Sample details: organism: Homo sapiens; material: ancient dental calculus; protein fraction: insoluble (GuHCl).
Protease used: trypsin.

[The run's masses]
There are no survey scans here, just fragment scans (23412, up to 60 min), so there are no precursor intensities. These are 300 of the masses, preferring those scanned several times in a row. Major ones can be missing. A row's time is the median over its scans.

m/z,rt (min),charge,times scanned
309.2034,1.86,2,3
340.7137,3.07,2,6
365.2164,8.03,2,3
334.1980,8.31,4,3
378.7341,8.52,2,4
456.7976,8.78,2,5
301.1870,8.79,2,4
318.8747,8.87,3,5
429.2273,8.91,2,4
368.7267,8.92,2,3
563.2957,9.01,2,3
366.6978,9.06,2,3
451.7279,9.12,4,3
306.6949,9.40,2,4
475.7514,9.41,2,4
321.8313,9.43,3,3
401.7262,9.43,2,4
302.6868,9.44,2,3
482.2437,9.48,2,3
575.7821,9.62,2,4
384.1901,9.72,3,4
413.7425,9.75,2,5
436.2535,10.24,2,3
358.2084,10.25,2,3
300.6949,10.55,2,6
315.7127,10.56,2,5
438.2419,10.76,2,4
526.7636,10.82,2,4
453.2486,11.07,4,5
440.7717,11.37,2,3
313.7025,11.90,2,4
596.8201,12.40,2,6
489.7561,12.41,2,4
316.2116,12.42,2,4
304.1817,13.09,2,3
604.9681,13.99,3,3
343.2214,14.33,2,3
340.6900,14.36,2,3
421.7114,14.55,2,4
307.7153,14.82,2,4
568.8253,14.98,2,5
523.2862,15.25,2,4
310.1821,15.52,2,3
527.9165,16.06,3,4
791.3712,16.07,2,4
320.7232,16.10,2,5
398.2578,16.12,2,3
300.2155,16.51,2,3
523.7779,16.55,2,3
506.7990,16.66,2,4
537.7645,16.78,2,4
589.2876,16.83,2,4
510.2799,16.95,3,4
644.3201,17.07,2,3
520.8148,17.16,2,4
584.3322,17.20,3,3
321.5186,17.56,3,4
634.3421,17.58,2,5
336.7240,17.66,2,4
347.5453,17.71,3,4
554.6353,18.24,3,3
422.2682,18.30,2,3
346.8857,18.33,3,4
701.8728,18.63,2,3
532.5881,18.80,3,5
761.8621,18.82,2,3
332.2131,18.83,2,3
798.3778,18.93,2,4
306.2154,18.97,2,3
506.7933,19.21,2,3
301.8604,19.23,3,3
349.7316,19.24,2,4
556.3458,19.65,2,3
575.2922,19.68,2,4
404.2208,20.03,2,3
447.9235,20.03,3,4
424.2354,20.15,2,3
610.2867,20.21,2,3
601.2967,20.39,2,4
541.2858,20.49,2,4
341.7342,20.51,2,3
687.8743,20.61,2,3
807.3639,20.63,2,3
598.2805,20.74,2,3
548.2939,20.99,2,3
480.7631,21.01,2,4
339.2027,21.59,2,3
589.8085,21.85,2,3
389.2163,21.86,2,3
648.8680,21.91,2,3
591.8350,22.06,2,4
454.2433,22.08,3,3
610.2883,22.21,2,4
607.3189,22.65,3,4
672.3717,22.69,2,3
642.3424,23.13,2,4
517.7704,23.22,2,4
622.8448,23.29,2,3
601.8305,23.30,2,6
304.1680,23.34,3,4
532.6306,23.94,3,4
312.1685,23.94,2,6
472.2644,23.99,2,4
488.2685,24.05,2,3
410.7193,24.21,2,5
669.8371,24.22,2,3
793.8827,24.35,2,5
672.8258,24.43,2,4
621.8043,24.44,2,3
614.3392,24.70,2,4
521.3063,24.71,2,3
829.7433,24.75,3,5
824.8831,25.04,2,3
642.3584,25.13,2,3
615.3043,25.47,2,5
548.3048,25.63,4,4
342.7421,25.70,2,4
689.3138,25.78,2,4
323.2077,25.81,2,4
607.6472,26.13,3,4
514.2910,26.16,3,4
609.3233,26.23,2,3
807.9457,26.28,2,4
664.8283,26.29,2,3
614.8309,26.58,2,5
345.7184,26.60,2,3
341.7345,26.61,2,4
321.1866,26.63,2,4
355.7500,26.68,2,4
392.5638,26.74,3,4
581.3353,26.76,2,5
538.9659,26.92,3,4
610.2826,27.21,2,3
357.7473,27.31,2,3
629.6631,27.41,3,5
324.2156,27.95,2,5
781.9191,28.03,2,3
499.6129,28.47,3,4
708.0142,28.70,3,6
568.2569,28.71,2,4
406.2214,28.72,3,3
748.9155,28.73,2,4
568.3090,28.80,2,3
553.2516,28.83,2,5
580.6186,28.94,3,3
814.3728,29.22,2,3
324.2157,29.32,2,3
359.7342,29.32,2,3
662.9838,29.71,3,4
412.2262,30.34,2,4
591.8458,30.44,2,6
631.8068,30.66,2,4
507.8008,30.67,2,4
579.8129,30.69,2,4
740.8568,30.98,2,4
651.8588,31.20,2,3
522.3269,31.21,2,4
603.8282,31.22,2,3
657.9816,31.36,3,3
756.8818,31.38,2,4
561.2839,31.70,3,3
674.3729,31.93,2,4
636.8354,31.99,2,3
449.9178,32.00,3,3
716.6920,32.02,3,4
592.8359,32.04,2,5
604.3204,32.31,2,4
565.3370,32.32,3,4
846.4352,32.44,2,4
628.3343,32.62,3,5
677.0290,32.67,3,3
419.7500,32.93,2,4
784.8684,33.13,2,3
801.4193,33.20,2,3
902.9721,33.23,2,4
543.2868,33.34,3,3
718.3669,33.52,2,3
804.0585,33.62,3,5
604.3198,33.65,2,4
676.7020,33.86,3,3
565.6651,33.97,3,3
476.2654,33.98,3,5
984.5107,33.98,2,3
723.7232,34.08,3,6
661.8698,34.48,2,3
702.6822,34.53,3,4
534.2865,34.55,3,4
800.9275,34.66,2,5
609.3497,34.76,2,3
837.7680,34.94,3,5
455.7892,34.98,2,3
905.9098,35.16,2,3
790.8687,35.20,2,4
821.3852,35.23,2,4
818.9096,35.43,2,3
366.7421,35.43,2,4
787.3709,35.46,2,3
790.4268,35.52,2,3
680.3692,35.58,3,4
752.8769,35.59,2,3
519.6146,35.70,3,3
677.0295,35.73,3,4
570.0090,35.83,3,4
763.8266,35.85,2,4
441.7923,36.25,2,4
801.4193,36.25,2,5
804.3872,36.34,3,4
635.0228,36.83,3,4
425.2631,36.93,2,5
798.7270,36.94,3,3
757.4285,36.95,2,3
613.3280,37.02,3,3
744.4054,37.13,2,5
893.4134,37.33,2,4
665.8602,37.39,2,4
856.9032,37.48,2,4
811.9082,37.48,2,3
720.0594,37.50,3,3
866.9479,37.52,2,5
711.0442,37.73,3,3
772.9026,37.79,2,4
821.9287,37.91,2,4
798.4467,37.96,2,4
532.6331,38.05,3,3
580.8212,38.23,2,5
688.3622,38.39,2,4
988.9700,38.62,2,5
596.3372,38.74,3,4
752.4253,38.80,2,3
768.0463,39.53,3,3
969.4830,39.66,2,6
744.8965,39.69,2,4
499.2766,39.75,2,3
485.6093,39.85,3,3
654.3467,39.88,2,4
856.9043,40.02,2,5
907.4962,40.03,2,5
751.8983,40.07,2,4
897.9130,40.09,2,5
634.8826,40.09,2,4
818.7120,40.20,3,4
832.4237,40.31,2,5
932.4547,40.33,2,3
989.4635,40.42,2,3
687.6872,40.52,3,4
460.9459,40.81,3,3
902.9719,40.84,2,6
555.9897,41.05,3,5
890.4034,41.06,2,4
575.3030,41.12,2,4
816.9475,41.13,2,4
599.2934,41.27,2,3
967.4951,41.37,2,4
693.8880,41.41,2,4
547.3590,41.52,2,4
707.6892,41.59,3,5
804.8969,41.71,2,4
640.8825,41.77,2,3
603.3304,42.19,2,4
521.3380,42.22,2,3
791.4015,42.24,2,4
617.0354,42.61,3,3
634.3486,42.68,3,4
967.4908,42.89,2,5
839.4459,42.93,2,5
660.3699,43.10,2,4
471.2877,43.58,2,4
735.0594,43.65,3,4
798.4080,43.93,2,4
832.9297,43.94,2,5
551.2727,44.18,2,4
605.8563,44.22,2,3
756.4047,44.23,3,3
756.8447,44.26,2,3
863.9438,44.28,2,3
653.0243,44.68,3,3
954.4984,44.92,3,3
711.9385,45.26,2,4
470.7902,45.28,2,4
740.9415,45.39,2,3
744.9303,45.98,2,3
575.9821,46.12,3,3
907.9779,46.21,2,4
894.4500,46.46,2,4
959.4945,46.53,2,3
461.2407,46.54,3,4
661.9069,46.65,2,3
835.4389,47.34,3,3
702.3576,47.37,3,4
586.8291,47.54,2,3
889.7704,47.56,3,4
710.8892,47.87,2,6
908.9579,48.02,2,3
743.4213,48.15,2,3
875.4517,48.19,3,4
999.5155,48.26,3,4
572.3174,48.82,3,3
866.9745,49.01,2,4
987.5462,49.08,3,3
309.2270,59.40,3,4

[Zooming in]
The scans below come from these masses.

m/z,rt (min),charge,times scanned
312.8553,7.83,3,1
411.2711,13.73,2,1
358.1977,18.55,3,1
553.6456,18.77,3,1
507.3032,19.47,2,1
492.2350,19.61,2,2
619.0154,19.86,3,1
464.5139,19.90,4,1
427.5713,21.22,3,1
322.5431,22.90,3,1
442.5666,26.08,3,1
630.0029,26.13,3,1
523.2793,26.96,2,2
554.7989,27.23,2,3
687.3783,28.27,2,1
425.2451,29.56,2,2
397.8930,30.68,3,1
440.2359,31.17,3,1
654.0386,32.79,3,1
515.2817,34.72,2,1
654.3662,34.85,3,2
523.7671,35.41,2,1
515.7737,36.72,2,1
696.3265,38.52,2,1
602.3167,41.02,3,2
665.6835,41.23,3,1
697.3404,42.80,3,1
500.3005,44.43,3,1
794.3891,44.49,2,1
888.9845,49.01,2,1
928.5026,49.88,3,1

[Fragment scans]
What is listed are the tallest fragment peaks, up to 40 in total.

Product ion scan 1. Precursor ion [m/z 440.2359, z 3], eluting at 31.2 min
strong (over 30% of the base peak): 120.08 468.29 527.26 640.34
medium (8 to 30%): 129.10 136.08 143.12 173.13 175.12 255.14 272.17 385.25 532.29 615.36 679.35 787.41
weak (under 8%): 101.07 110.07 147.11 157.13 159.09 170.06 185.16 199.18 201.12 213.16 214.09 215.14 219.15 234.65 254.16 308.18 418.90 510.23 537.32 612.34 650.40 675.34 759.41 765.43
Annotation: 120.08 = F immonium; 527.26 = b5; 640.34 = b6; 468.29 = y4-CH4SO; 532.29 = y4; 175.12 = y1; 385.25 = y3; 272.17 = y2; 787.41 = b7; 615.36 = y5-CH4SO; 255.14 = y2-NH3; 418.90 = prec-CH4SO+++; 510.23 = b5-NH3; 759.41 = a7; 612.34 = a6; 254.16 = b2
Candidates, best first: {"RPTGDLFM(+15.99)LPR": "99%"}

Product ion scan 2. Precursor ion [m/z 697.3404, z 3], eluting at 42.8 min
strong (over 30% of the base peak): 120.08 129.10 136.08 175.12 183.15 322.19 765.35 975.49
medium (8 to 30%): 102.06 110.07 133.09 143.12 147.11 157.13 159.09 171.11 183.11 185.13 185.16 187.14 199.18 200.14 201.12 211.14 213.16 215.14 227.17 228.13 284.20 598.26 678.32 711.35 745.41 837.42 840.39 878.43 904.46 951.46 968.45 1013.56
Annotation: 120.08 = F immonium; 322.19 = y2; 975.49 = y9; 765.35 = y7; 175.12 = y1; 183.15 = int. PI-CO; 968.45 = b9; 185.16 = int. VI-CO; 598.26 = b5; 211.14 = int. PI; 201.12 = int. IS; 102.06 = E immonium; 878.43 = y8; 110.07 = H immonium; 711.35 = b6; 840.39 = b7; 678.32 = y6; 213.16 = int. VI; 183.11 = int. IS-H2O
Candidates, best first: {"M(+15.99)HVDVIEAGFPISSPGDFR": "99%"}

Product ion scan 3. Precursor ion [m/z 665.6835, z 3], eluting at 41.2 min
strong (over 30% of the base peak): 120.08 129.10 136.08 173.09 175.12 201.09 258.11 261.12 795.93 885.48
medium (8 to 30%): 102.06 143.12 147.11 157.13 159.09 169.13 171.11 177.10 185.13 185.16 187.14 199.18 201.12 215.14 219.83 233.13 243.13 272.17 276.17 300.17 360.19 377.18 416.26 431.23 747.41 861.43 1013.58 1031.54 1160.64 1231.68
Annotation: 885.48 = y8; 120.08 = F immonium; 175.12 = y1; 173.09 = a2; 201.09 = b2; 136.08 = Y immonium; 795.93 = y14++; 258.11 = b3; 261.12 = int. PY; 233.13 = int. PY-CO; 1013.58 = y9; 201.12 = int. TV; 1231.68 = y11; 1160.64 = y10; 102.06 = E immonium; 431.23 = int. PYVA; 360.19 = int. PYV; 416.26 = y3; 143.12 = int. VA-CO; 276.17 = int. FK; 747.41 = y13++; 171.11 = int. VA
Candidates, best first: {"AEGFPYVAFKPGTVDQIR": "99%"}

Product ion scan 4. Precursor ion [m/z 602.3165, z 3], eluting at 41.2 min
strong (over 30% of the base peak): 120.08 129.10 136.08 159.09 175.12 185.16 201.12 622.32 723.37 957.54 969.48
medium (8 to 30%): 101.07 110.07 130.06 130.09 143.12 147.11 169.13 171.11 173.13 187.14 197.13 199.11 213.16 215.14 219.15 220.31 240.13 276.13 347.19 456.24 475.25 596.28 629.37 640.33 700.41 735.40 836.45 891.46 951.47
Annotation: 120.08 = F immonium; 723.37 = y6; 622.32 = y5; 969.48 = b10; 129.10 = y1-H2O; 201.12 = int. SL; 171.11 = int. PT-CO; 347.19 = y3; 173.13 = int. SL-CO; 187.14 = int. LT-CO; 197.13 = b2; 951.47 = y8; 147.11 = y1; 169.13 = a2; 215.14 = int. LT; 640.33 = b7; 836.45 = y7; 199.11 = int. PT; 475.25 = y4; 456.24 = int. PTGSL; 101.07 = Q immonium; 130.09 = y1-NH3; 735.40 = b8-H2O; 276.13 = int. FQ
Candidates, best first: {"VPTPTGSLTDLTFQAEK": "99%"}

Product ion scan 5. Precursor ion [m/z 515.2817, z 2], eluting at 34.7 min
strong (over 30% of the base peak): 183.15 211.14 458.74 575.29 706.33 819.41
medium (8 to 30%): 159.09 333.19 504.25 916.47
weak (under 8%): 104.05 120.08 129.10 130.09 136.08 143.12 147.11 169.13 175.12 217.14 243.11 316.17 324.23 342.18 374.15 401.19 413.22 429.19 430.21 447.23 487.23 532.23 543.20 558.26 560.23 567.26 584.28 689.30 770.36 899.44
Annotation: 706.33 = y6; 183.15 = a2; 819.41 = y7; 211.14 = b2; 458.74 = y8++; 575.29 = y5; 916.47 = y8; 504.25 = y4; 333.19 = y2; 159.09 = W immonium; 342.18 = int. PLM; 129.10 = y1-H2O; 147.11 = y1; 447.23 = y3; 689.30 = y6-NH3; 130.09 = y1-NH3; 487.23 = y4-NH3; 324.23 = b3; 374.15 = int. MAGN; 243.11 = int. AGN; 584.28 = int. PLMAGN; 413.22 = int. PLMA; 558.26 = y5-NH3; 316.17 = y2-NH3; 429.19 = int. AGNW; 104.05 = M immonium; 899.44 = y8-NH3; 430.21 = y3-NH3
Candidates, best first: {"IPLMAGNWK": "99%"}

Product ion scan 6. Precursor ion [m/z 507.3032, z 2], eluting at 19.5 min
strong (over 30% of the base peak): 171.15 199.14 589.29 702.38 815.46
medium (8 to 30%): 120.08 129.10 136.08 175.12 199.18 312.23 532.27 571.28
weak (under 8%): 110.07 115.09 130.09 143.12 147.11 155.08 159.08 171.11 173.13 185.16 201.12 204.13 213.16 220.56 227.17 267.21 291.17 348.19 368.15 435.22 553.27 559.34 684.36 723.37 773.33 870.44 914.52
Annotation: 589.29 = y7; 199.14 = b2; 171.15 = a2; 815.46 = y9; 702.38 = y8; 199.18 = int. LI-CO; 532.27 = y6; 312.23 = b3; 129.10 = y1-H2O; 571.28 = y7-H2O; 348.19 = y4; 185.16 = int. VL-CO; 213.16 = int. VL; 291.17 = y3; 227.17 = int. LI; 143.12 = int. IG-CO; 147.11 = y1; 155.08 = int. GP; 435.22 = y5; 204.13 = y2; 130.09 = y1-NH3; 914.52 = y10; 684.36 = y8-H2O; 171.11 = int. IG
Candidates, best first: {"VVLIGPSGSGK": "50%", "VVIIGPSGSGK": "50%"}
Leucine and isoleucine cannot be told apart here.

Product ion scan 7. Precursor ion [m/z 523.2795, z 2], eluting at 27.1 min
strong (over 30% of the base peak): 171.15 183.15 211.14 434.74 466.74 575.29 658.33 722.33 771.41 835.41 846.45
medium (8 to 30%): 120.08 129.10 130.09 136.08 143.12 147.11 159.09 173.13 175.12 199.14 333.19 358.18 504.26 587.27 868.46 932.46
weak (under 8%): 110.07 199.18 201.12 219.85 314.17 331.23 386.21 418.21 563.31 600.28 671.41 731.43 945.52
Relative to scan 5, the neutral mass is about 16.00 Da heavier. Recurring here: scan 5's b2, y1, y2, y4 and y5. Moved by the same mass, divided by the ion's charge: that scan's y6 to 722.33, y7 to 835.41, y8 to 932.46, y8++ to 466.74.
Annotation: 466.74 = y8++; 183.15 = a2; 722.33 = y6; 658.33 = y6-CH4SO; 211.14 = b2; 434.74 = y8-CH4SO++; 835.41 = y7; 575.29 = y5; 771.41 = y7-CH4SO; 129.10 = y1-H2O; 868.46 = y8-CH4SO; 932.46 = y8; 147.11 = y1; 159.09 = W immonium; 358.18 = int. PLM(+15.99); 504.26 = y4; 130.09 = y1-NH3; 333.19 = y2; 600.28 = int. PLM(+15.99)AGN; 418.21 = y7++; 386.21 = y7-CH4SO++
Candidates, best first: {"IPLM(+15.99)AGNWK": "99%"}

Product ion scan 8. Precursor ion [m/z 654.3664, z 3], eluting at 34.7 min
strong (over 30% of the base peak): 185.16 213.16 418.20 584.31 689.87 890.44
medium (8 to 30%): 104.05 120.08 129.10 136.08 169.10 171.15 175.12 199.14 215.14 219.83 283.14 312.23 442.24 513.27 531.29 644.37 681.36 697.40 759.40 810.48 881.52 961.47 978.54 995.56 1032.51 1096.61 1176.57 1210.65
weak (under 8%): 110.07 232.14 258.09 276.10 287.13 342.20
Annotation: 213.16 = b2; 185.16 = a2; 689.87 = y14++; 584.31 = y6; 312.23 = b3; 697.40 = y7; 171.15 = int. VV-CO; 810.48 = y8; 681.36 = y14-NH3++; 513.27 = y5; 995.56 = y10; 199.14 = int. VV; 978.54 = y10-NH3; 1210.65 = y12; 881.52 = y9; 1096.61 = y11; 283.14 = int. PAN; 442.24 = y4; 169.10 = int. PA; 129.10 = y1-H2O; 110.07 = H immonium; 287.13 = int. ANT
Candidates, best first: {"VLVVGN(+0.98)PANTNALIAASHAK": "95%"}

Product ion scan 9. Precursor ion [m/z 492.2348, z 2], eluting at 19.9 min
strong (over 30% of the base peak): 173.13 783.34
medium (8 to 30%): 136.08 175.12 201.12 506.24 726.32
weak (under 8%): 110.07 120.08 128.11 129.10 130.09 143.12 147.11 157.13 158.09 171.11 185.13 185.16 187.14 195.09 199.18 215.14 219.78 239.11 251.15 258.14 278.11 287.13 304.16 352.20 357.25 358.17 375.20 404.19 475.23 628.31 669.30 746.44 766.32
Annotation: 783.34 = y7; 173.13 = a2; 175.12 = y1; 201.12 = b2; 506.24 = y4; 136.08 = Y immonium; 726.32 = y6; 375.20 = y3; 669.30 = y5; 278.11 = int. GGY; 766.32 = y7-NH3; 358.17 = y3-NH3; 171.11 = int. LG; 158.09 = y1-NH3; 143.12 = int. LG-CO; 287.13 = y2-NH3; 304.16 = y2; 258.14 = b3
Candidates, best first: {"SLGGYMAER": "99%"}

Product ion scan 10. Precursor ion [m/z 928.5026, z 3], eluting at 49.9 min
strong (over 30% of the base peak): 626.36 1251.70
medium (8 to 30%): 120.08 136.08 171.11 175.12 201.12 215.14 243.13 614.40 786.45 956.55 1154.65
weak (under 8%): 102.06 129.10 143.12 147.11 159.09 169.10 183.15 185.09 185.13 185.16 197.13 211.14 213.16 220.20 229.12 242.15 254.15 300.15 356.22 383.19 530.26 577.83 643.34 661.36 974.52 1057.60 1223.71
Annotation: 626.36 = y13++; 1251.70 = y13; 120.08 = F immonium; 243.13 = b2; 1154.65 = y12; 175.12 = y1; 786.45 = y8; 215.14 = a2; 614.40 = y6; 956.55 = y10; 201.12 = int. LS; 171.11 = int. AV; 661.36 = b6; 577.83 = y12++; 1057.60 = y11; 229.12 = int. VE; 974.52 = b9; 300.15 = int. EAV; 185.13 = int. AI; 102.06 = E immonium; 143.12 = int. AV-CO; 643.34 = b6-H2O; 356.22 = b3
Candidates, best first: {"IELSAFIEAVEAGTTPPTGIGDAIAALR": "90%"}

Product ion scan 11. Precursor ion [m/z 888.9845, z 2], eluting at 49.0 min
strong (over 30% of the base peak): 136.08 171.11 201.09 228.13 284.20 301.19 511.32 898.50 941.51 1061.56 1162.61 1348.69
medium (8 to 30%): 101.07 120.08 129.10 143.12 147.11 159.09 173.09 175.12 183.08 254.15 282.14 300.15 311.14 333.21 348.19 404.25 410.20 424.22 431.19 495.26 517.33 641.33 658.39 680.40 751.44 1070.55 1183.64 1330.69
Annotation: 941.51 = y9; 301.19 = y3; 511.32 = y5; 171.11 = b2; 284.20 = b3; 136.08 = Y immonium; 120.08 = F immonium; 641.33 = int. PGEFPL; 147.11 = y1; 348.19 = int. ALY; 431.19 = int. PGEF; 495.26 = int. ALYF; 1330.69 = y12; 1183.64 = y11; 129.10 = y1-H2O; 1070.55 = y10; 424.22 = int. LYF; 658.39 = y6; 143.12 = a2
Candidates, best first: {"VALYFLEPGEFPLPGK": "99%"}

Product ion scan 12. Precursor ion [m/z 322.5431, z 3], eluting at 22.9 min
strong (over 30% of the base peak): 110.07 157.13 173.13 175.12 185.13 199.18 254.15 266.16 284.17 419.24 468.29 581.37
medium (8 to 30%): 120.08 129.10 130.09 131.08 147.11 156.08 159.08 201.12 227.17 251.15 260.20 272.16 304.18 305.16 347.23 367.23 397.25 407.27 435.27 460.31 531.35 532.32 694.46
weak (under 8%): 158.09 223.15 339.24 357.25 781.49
Annotation: 173.13 = int. SI-CO; 581.37 = y5; 157.13 = a2; 468.29 = y4; 284.17 = y2; 110.07 = H immonium; 254.15 = b3-H2O; 185.13 = b2; 199.18 = int. II-CO; 266.16 = y2-H2O; 201.12 = int. SI; 147.11 = y1; 272.16 = b3; 397.25 = y3; 251.15 = int. LH; 129.10 = y1-H2O; 435.27 = int. IALH; 694.46 = y6; 130.09 = y1-NH3; 131.08 = int. AS-CO; 159.08 = int. AS; 367.23 = b4-H2O; 227.17 = int. II; 223.15 = int. LH-CO; 781.49 = y7
Candidates, best first: {"LASIIALHK": "99%"}

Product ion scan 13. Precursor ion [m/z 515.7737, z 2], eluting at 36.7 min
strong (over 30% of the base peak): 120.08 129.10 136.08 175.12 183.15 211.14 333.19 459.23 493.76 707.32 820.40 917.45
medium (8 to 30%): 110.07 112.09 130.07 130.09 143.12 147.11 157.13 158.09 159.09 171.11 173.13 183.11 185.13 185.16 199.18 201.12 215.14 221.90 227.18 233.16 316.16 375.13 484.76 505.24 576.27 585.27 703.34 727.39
Against scan 5, the neutral mass is about 0.98 Da heavier. Recurring here: scan 5's b2, y1 and y2. Shifted by that mass: that scan's y4 to 505.24, y5 to 576.27, y6 to 707.32, y7 to 820.40, y8 to 917.45.
Annotation: 707.32 = y6; 183.15 = a2; 333.19 = y2; 211.14 = b2; 129.10 = y1-H2O; 820.40 = y7; 459.23 = y8++; 917.45 = y8; 147.11 = y1; 576.27 = y5; 585.27 = int. PLMAGN(+0.98); 159.09 = W immonium; 316.16 = y2-NH3; 130.09 = y1-NH3; 505.24 = y4; 375.13 = int. MAGN(+0.98)
Candidates, best first: {"IPLMAGN(+0.98)WK": "98%"}

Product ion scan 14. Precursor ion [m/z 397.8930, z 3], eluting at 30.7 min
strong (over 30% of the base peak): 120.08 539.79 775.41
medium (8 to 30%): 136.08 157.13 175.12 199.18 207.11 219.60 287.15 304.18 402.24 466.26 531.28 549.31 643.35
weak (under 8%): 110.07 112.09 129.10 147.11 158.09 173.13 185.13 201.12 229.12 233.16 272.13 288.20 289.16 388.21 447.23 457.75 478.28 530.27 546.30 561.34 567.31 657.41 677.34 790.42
Annotation: 539.79 = y8++; 120.08 = F immonium; 775.41 = y6; 175.12 = y1; 466.26 = y7++; 304.18 = int. FR; 549.31 = y4; 402.24 = y3; 643.35 = b5; 531.28 = y8-NH3++; 289.16 = y2; 790.42 = b6; 388.21 = y6++; 112.09 = R-NH3 immonium; 457.75 = y7-NH3++; 272.13 = y2-NH3; 158.09 = y1-NH3; 233.16 = a2; 530.27 = int. FRPE
Candidates, best first: {"LFRPEFLNR": "99%"}

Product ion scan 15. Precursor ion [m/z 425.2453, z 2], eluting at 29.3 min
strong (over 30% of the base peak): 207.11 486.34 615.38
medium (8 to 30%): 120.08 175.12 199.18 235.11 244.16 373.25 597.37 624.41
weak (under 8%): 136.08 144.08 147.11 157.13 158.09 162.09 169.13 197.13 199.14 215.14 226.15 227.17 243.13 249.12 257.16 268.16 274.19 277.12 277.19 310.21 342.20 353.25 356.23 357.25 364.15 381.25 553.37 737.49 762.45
Annotation: 207.11 = a2; 615.38 = y5; 486.34 = y4; 120.08 = F immonium; 373.25 = y3; 235.11 = b2; 175.12 = y1; 597.37 = y5-H2O; 257.16 = y2-NH3; 274.19 = y2; 364.15 = b3; 243.13 = int. EI; 249.12 = int. FE-CO; 356.23 = y3-NH3; 277.12 = int. FE; 215.14 = int. EI-CO; 342.20 = int. EIV; 762.45 = y6; 158.09 = y1-NH3; 199.14 = int. VV
Candidates, best first: {"SFEIVVR": "98%"}

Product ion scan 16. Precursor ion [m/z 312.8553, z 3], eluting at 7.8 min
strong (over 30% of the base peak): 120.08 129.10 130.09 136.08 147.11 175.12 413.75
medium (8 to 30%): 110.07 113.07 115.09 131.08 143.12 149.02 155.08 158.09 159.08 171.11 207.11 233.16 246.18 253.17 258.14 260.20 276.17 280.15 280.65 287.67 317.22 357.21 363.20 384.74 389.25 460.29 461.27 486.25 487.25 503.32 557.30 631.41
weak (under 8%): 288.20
Annotation: 129.10 = y1-H2O; 120.08 = F immonium; 147.11 = y1; 130.09 = y1-NH3; 503.32 = y5; 317.22 = y3; 131.08 = a2; 246.18 = y2; 258.14 = int. SVA; 159.08 = b2; 631.41 = y6
Candidates, best first: {"GTFKSVAVK": "99%"}

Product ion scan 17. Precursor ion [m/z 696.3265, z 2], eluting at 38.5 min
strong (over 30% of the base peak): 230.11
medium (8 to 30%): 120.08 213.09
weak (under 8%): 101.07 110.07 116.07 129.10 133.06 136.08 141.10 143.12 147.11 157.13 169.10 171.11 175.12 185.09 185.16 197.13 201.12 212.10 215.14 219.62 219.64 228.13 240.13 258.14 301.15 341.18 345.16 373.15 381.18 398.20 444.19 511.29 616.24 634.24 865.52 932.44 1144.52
Annotation: 230.11 = y2; 213.09 = y2-NH3; 120.08 = F immonium; 301.15 = y3; 143.12 = a2; 133.06 = y1; 171.11 = b2; 169.10 = int. AP; 398.20 = b5-H2O; 141.10 = int. AP-CO; 228.13 = int. GLG; 201.12 = int. LS; 341.18 = b4-H2O; 212.10 = y2-H2O; 1144.52 = b13-H2O; 511.29 = b6-H2O; 240.13 = b3-H2O; 258.14 = b3
Candidates, best first: {"GLSTGLGDEGGFAPN": "90%"}

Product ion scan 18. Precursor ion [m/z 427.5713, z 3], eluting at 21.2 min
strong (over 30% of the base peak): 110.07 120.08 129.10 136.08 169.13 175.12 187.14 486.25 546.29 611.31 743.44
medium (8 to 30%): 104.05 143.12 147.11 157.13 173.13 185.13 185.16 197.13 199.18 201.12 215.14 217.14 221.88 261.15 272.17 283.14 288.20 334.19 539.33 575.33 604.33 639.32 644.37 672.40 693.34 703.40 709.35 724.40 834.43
Annotation: 129.10 = y1-H2O; 110.07 = H immonium; 486.25 = y8++; 104.05 = M immonium; 261.15 = y2; 834.43 = y7; 147.11 = y1; 334.19 = int. PVH; 703.40 = y6; 604.33 = y5; 693.34 = int. PVHMVE
Candidates, best first: {"IPVHMVETINK": "90%"}

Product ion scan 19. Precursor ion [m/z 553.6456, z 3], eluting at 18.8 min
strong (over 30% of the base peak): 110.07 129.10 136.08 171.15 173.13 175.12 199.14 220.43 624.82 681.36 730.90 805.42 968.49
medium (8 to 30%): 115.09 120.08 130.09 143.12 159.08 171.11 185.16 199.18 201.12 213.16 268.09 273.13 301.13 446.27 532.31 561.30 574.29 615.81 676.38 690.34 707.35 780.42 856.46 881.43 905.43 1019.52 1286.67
Annotation: 730.90 = y12++; 171.15 = a2; 110.07 = H immonium; 199.14 = b2; 175.12 = y1; 681.36 = y11++; 624.82 = y10++; 136.08 = Y immonium; 173.13 = int. SL-CO; 201.12 = int. SL; 856.46 = y7; 213.16 = int. VL; 780.42 = y13++; 1019.52 = y8; 185.16 = int. VL-CO; 574.29 = y9++; 615.81 = y10-H2O++
Candidates, best first: {"VVVLTQYK(+14.02)SHSLDR": "45%", "VVVLTQYKSHSLD(+14.02)R": "40%"}
Positional isomers that this scan does not fully resolve.

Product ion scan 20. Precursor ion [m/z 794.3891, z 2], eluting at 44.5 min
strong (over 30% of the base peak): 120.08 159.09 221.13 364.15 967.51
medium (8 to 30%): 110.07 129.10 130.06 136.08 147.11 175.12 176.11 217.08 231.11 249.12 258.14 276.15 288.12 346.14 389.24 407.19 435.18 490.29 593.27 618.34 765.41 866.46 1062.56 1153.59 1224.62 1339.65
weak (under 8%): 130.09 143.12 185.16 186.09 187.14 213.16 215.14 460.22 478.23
Annotation: 120.08 = F immonium; 967.51 = y8; 364.15 = b3; 221.13 = a2; 159.09 = W immonium; 346.14 = b3-H2O; 1153.59 = y9; 866.46 = y7; 249.12 = b2; 490.29 = y4; 765.41 = y6; 231.11 = b2-H2O; 435.18 = b4; 1339.65 = y11; 129.10 = y1-H2O; 288.12 = int. TDA; 407.19 = a4; 147.11 = y1; 389.24 = y3; 1224.62 = y10; 217.08 = int. TD; 276.15 = y2; 258.14 = y2-H2O; 618.34 = y5; 478.23 = int. TTFQ; 130.09 = y1-NH3; 187.14 = int. TI-CO; 215.14 = int. TI; 460.22 = int. AWTT
Candidates, best first: {"FTDAWTTFQTIEK": "99%"}

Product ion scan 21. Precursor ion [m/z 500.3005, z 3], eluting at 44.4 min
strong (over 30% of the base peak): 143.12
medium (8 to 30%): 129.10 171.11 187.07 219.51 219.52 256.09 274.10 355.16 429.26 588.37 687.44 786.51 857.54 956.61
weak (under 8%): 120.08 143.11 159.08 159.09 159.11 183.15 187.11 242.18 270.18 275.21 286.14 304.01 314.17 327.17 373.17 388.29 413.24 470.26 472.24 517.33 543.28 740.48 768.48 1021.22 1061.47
Annotation: 143.12 = a2; 857.54 = y8; 956.61 = y9; 256.09 = int. DAS-H2O; 171.11 = b2; 274.10 = int. DAS; 687.44 = y6; 786.51 = y7; 588.37 = y5; 187.07 = int. DA; 129.10 = y1-H2O; 159.08 = int. AS; 286.14 = b3; 275.21 = y2; 373.17 = int. DASV; 388.29 = y3; 187.11 = int. SV; 159.11 = int. SV-CO; 270.18 = int. VVA; 314.17 = int. AEL; 517.33 = y4; 543.28 = b6; 242.18 = int. LK; 413.24 = int. VAEL
Candidates, best first: {"GIDASVVAVVAELKK": "98%"}

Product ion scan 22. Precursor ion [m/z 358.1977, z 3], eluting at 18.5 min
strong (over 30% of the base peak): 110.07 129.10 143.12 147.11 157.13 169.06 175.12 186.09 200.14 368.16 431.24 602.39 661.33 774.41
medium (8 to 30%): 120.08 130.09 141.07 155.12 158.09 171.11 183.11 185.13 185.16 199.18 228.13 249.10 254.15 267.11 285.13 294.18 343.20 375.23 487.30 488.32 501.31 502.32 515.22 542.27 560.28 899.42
Annotation: 661.33 = y5; 774.41 = y6; 157.13 = a2; 110.07 = H immonium; 431.24 = y3; 129.10 = y1-H2O; 147.11 = y1; 368.16 = int. TEH; 294.18 = y2; 120.08 = F immonium; 560.28 = y4; 130.09 = y1-NH3; 185.13 = b2; 515.22 = int. TEHF; 542.27 = y4-H2O
Candidates, best first: {"IANLTEHFK": "99%"}

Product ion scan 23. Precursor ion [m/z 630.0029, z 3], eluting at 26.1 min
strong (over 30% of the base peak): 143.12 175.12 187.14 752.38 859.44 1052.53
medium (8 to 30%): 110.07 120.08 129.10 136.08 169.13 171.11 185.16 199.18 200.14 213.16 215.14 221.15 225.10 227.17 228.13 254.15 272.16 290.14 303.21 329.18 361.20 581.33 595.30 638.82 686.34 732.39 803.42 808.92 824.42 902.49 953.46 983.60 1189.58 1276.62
Annotation: nothing assigned
Candidates, best first: unidentified

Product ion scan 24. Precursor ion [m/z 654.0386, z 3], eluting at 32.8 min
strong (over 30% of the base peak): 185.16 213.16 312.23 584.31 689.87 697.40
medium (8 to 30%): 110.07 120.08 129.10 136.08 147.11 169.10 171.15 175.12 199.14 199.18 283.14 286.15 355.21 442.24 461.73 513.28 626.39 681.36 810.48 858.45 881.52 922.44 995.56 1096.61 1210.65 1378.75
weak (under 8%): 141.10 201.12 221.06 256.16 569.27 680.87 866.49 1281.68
Relative to scan 8, the neutral mass is about 0.98 Da lighter. Recurring here: that scan's y6, y7, y8, y9, y10, y11, y12 and y14++.
Annotation: 213.16 = b2; 185.16 = a2; 584.31 = y6; 689.87 = y14++; 312.23 = b3; 697.40 = y7; 810.48 = y8; 1210.65 = y12; 171.15 = int. VV-CO; 681.36 = y14-NH3++; 513.28 = y5; 1096.61 = y11; 995.56 = y10; 199.14 = int. VV; 129.10 = y1-H2O; 881.52 = y9; 442.24 = y4; 355.21 = y3; 1378.75 = y14; 283.14 = int. NPA; 169.10 = int. PA; 110.07 = H immonium; 147.11 = y1; 569.27 = int. PANTNA; 680.87 = y14-H2O++; 141.10 = int. PA-CO; 256.16 = int. VVG; 1281.68 = y13; 201.12 = y2-NH3
Candidates, best first: {"VLVVGNPANTNALIAASHAK": "99%"}

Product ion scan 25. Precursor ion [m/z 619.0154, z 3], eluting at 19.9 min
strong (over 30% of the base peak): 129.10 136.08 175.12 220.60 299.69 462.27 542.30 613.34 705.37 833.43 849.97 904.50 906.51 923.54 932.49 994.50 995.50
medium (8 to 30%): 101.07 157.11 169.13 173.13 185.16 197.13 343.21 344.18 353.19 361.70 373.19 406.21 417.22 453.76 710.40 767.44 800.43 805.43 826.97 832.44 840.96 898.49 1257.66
Annotation: 299.69 = y5++; 613.34 = prec-NH3+++; 906.51 = y8-NH3; 833.43 = b8; 462.27 = y8++; 923.54 = y8; 136.08 = Y immonium; 175.12 = y1; 932.49 = b9; 542.30 = b6; 705.37 = b7; 904.50 = a9; 849.97 = y16++; 1257.66 = b12; 840.96 = b16++; 344.18 = b7-H2O++; 101.07 = Q immonium; 800.43 = y15++; 832.44 = b16-NH3++; 453.76 = y8-NH3++; 197.13 = int. VP; 169.13 = int. VP-CO; 710.40 = y6-NH3; 805.43 = a8; 353.19 = b7++; 157.11 = y1-H2O; 417.22 = b8++
Candidates, best first: {"RVGGATYQVPVEVR(+14.02)PGR": "75%"}

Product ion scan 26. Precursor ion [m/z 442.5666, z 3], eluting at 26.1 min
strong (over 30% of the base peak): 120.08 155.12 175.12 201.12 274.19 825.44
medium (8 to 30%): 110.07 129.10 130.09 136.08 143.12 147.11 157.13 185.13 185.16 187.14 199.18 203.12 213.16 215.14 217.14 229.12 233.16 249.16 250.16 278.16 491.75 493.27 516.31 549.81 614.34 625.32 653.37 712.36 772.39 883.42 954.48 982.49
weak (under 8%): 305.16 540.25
Annotation: 274.19 = y2; 175.12 = y1; 203.12 = a2; 883.42 = y7; 491.75 = y8++; 653.37 = y5; 982.49 = y8; 110.07 = H immonium; 516.31 = y4
Candidates, best first: {"VMIVDDHEIVR": "98%"}

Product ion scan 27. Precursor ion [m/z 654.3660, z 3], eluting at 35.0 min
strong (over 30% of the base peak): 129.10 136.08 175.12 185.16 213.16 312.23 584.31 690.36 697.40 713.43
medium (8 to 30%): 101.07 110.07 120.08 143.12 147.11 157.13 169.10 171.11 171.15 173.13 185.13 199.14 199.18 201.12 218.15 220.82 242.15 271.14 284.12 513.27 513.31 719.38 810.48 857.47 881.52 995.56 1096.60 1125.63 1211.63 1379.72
Same precursor as scan 8 and at about the same time. A modification may sit on another residue here, which would move the fragments between the two sites. Recurring here: that scan's b3, y5, y6, y7, y8, y9, y10 and y11.
Annotation: 213.16 = b2; 185.16 = a2; 690.36 = y14++; 584.31 = y6; 697.40 = y7; 129.10 = y1-H2O; 312.23 = b3; 171.15 = int. VV-CO; 810.48 = y8; 1211.63 = y12; 201.12 = y2-NH3; 881.52 = y9; 513.27 = y5; 147.11 = y1; 1096.60 = y11; 157.13 = int. AL-CO; 185.13 = int. AL; 284.12 = int. PAN(+0.98); 199.14 = int. VV; 271.14 = int. VGN; 995.56 = y10; 169.10 = int. PA; 1379.72 = y14; 110.07 = H immonium; 218.15 = y2
Candidates, best first: {"VLVVGNPAN(+0.98)TNALIAASHAK": "98%"}

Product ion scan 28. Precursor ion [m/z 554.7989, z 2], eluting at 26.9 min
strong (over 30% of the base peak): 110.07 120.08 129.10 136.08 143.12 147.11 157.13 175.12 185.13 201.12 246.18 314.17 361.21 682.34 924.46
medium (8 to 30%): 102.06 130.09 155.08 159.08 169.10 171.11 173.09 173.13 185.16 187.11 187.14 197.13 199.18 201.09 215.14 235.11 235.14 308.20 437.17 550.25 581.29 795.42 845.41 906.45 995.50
Annotation: 185.13 = b2; 157.13 = a2; 246.18 = y2; 129.10 = y1-H2O; 136.08 = Y immonium; 682.34 = y6; 147.11 = y1; 361.21 = y3; 924.46 = y8; 314.17 = b3; 795.42 = y7; 995.50 = y9; 215.14 = int. LT; 581.29 = y5; 437.17 = int. TGYD; 130.09 = y1-NH3; 102.06 = E immonium; 201.09 = int. AE; 197.13 = int. LT-H2O; 173.09 = int. AE-CO; 187.14 = int. LT-CO; 845.41 = b8-H2O; 906.45 = y8-H2O; 159.08 = int. TG
Candidates, best first: {"LAELTGYDVK": "99%"}

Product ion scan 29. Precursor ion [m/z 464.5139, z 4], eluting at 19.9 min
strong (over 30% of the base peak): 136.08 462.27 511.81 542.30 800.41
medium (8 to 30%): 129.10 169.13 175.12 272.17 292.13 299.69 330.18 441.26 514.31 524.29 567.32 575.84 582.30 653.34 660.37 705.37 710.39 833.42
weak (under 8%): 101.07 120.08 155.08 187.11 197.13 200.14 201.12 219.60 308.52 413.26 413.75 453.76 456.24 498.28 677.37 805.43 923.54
Annotation: 462.27 = y8++; 136.08 = Y immonium; 542.30 = b6; 511.81 = y9++; 833.42 = b8; 524.29 = b6-H2O; 567.32 = y10-NH3++; 575.84 = y10++; 299.69 = y5++; 175.12 = y1; 441.26 = b5; 169.13 = int. VP-CO; 705.37 = b7; 514.31 = a6; 710.39 = y6-NH3; 292.13 = int. YQ; 101.07 = Q immonium; 413.26 = a5; 453.76 = y8-NH3++; 677.37 = a7; 805.43 = a8; 923.54 = y8; 120.08 = b2-NH3++; 197.13 = int. VP; 308.52 = y8+++; 413.75 = y7++; 155.08 = int. PG
Candidates, best first: {"RVGGATYQVPVEVR(+14.02)PGR": "70%", "RVGGATYQVPVE(+14.02)VRPGR": "15%"}
Positional isomers that this scan does not fully resolve.

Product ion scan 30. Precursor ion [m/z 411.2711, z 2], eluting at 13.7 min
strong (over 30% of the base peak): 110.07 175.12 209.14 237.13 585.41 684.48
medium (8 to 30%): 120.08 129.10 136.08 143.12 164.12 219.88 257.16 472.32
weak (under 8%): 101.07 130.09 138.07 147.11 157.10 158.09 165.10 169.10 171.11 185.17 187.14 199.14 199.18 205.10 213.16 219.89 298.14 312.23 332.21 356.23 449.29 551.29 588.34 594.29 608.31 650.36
Annotation: 585.41 = y5; 209.14 = a2; 110.07 = H immonium; 684.48 = y6; 237.13 = b2; 175.12 = y1; 472.32 = y4; 257.16 = y2-NH3; 312.23 = int. VLV; 158.09 = y1-NH3; 332.21 = b3-H2O; 213.16 = int. VL; 356.23 = y3-NH3; 199.14 = int. VV; 185.17 = int. VL-CO; 449.29 = b4
Candidates, best first: {"HVLVVVR": "99%"}

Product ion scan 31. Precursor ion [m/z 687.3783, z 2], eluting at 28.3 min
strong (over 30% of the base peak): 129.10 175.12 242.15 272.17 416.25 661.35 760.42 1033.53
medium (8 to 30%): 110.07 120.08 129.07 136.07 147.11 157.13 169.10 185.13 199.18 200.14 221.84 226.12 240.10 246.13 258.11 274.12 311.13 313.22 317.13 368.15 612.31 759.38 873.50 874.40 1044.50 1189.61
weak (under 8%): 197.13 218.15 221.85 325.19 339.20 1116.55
Annotation: 661.35 = y7; 242.15 = b3; 1033.53 = y10; 760.42 = y8; 416.25 = y4; 129.10 = y1-H2O; 185.13 = b2; 873.50 = y9; 147.11 = y1; 157.13 = a2; 1189.61 = y12; 317.13 = int. GVC(+57.02); 200.14 = y2-H2O; 218.15 = y2
Candidates, best first: {"IAGVC(+57.02)LVGSTPTAK": "99%"}

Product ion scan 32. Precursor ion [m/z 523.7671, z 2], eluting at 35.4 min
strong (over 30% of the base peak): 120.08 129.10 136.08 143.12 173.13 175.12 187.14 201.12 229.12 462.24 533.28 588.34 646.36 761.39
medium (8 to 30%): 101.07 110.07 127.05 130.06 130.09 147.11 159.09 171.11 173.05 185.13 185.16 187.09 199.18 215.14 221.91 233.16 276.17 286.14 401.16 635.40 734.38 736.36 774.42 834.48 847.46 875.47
Annotation: 761.39 = y6; 533.28 = y4; 175.12 = y1; 646.36 = y5; 462.24 = y3; 159.09 = W immonium; 401.16 = b4; 286.14 = b3; 173.05 = b2; 276.17 = y2
Candidates, best first: {"GDIDLAWTR": "99%"}

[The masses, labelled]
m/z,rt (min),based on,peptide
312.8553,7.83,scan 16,GTFKSVAVK
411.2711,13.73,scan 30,HVLVVVR
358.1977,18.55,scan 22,IANLTEHFK
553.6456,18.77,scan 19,VVVLTQYK(+14.02)SHSLDR (site uncertain)
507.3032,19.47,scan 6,VVLIGPSGSGK (I or L uncertain)
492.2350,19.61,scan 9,SLGGYMAER
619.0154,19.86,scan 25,RVGGATYQVPVEVR(+14.02)PGR (uncertain)
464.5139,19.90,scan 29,RVGGATYQVPVEVR(+14.02)PGR (site uncertain)
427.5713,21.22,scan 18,IPVHMVETINK
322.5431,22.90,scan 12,LASIIALHK
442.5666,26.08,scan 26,VMIVDDHEIVR
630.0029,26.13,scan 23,unknown
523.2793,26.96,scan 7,IPLM(+15.99)AGNWK
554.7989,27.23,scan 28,LAELTGYDVK
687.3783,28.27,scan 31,IAGVC(+57.02)LVGSTPTAK
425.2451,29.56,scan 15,SFEIVVR
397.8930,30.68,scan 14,LFRPEFLNR
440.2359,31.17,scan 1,RPTGDLFM(+15.99)LPR
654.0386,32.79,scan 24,VLVVGNPANTNALIAASHAK
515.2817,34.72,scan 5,IPLMAGNWK
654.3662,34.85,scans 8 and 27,VLVVGNPAN(+0.98)TNALIAASHAK
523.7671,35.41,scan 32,GDIDLAWTR
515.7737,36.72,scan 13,IPLMAGN(+0.98)WK
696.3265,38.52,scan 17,GLSTGLGDEGGFAPN
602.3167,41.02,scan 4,VPTPTGSLTDLTFQAEK
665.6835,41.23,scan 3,AEGFPYVAFKPGTVDQIR
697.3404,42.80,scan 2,M(+15.99)HVDVIEAGFPISSPGDFR
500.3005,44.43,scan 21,GIDASVVAVVAELKK
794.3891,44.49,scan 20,FTDAWTTFQTIEK
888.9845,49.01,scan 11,VALYFLEPGEFPLPGK
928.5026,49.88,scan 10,IELSAFIEAVEAGTTPPTGIGDAIAALR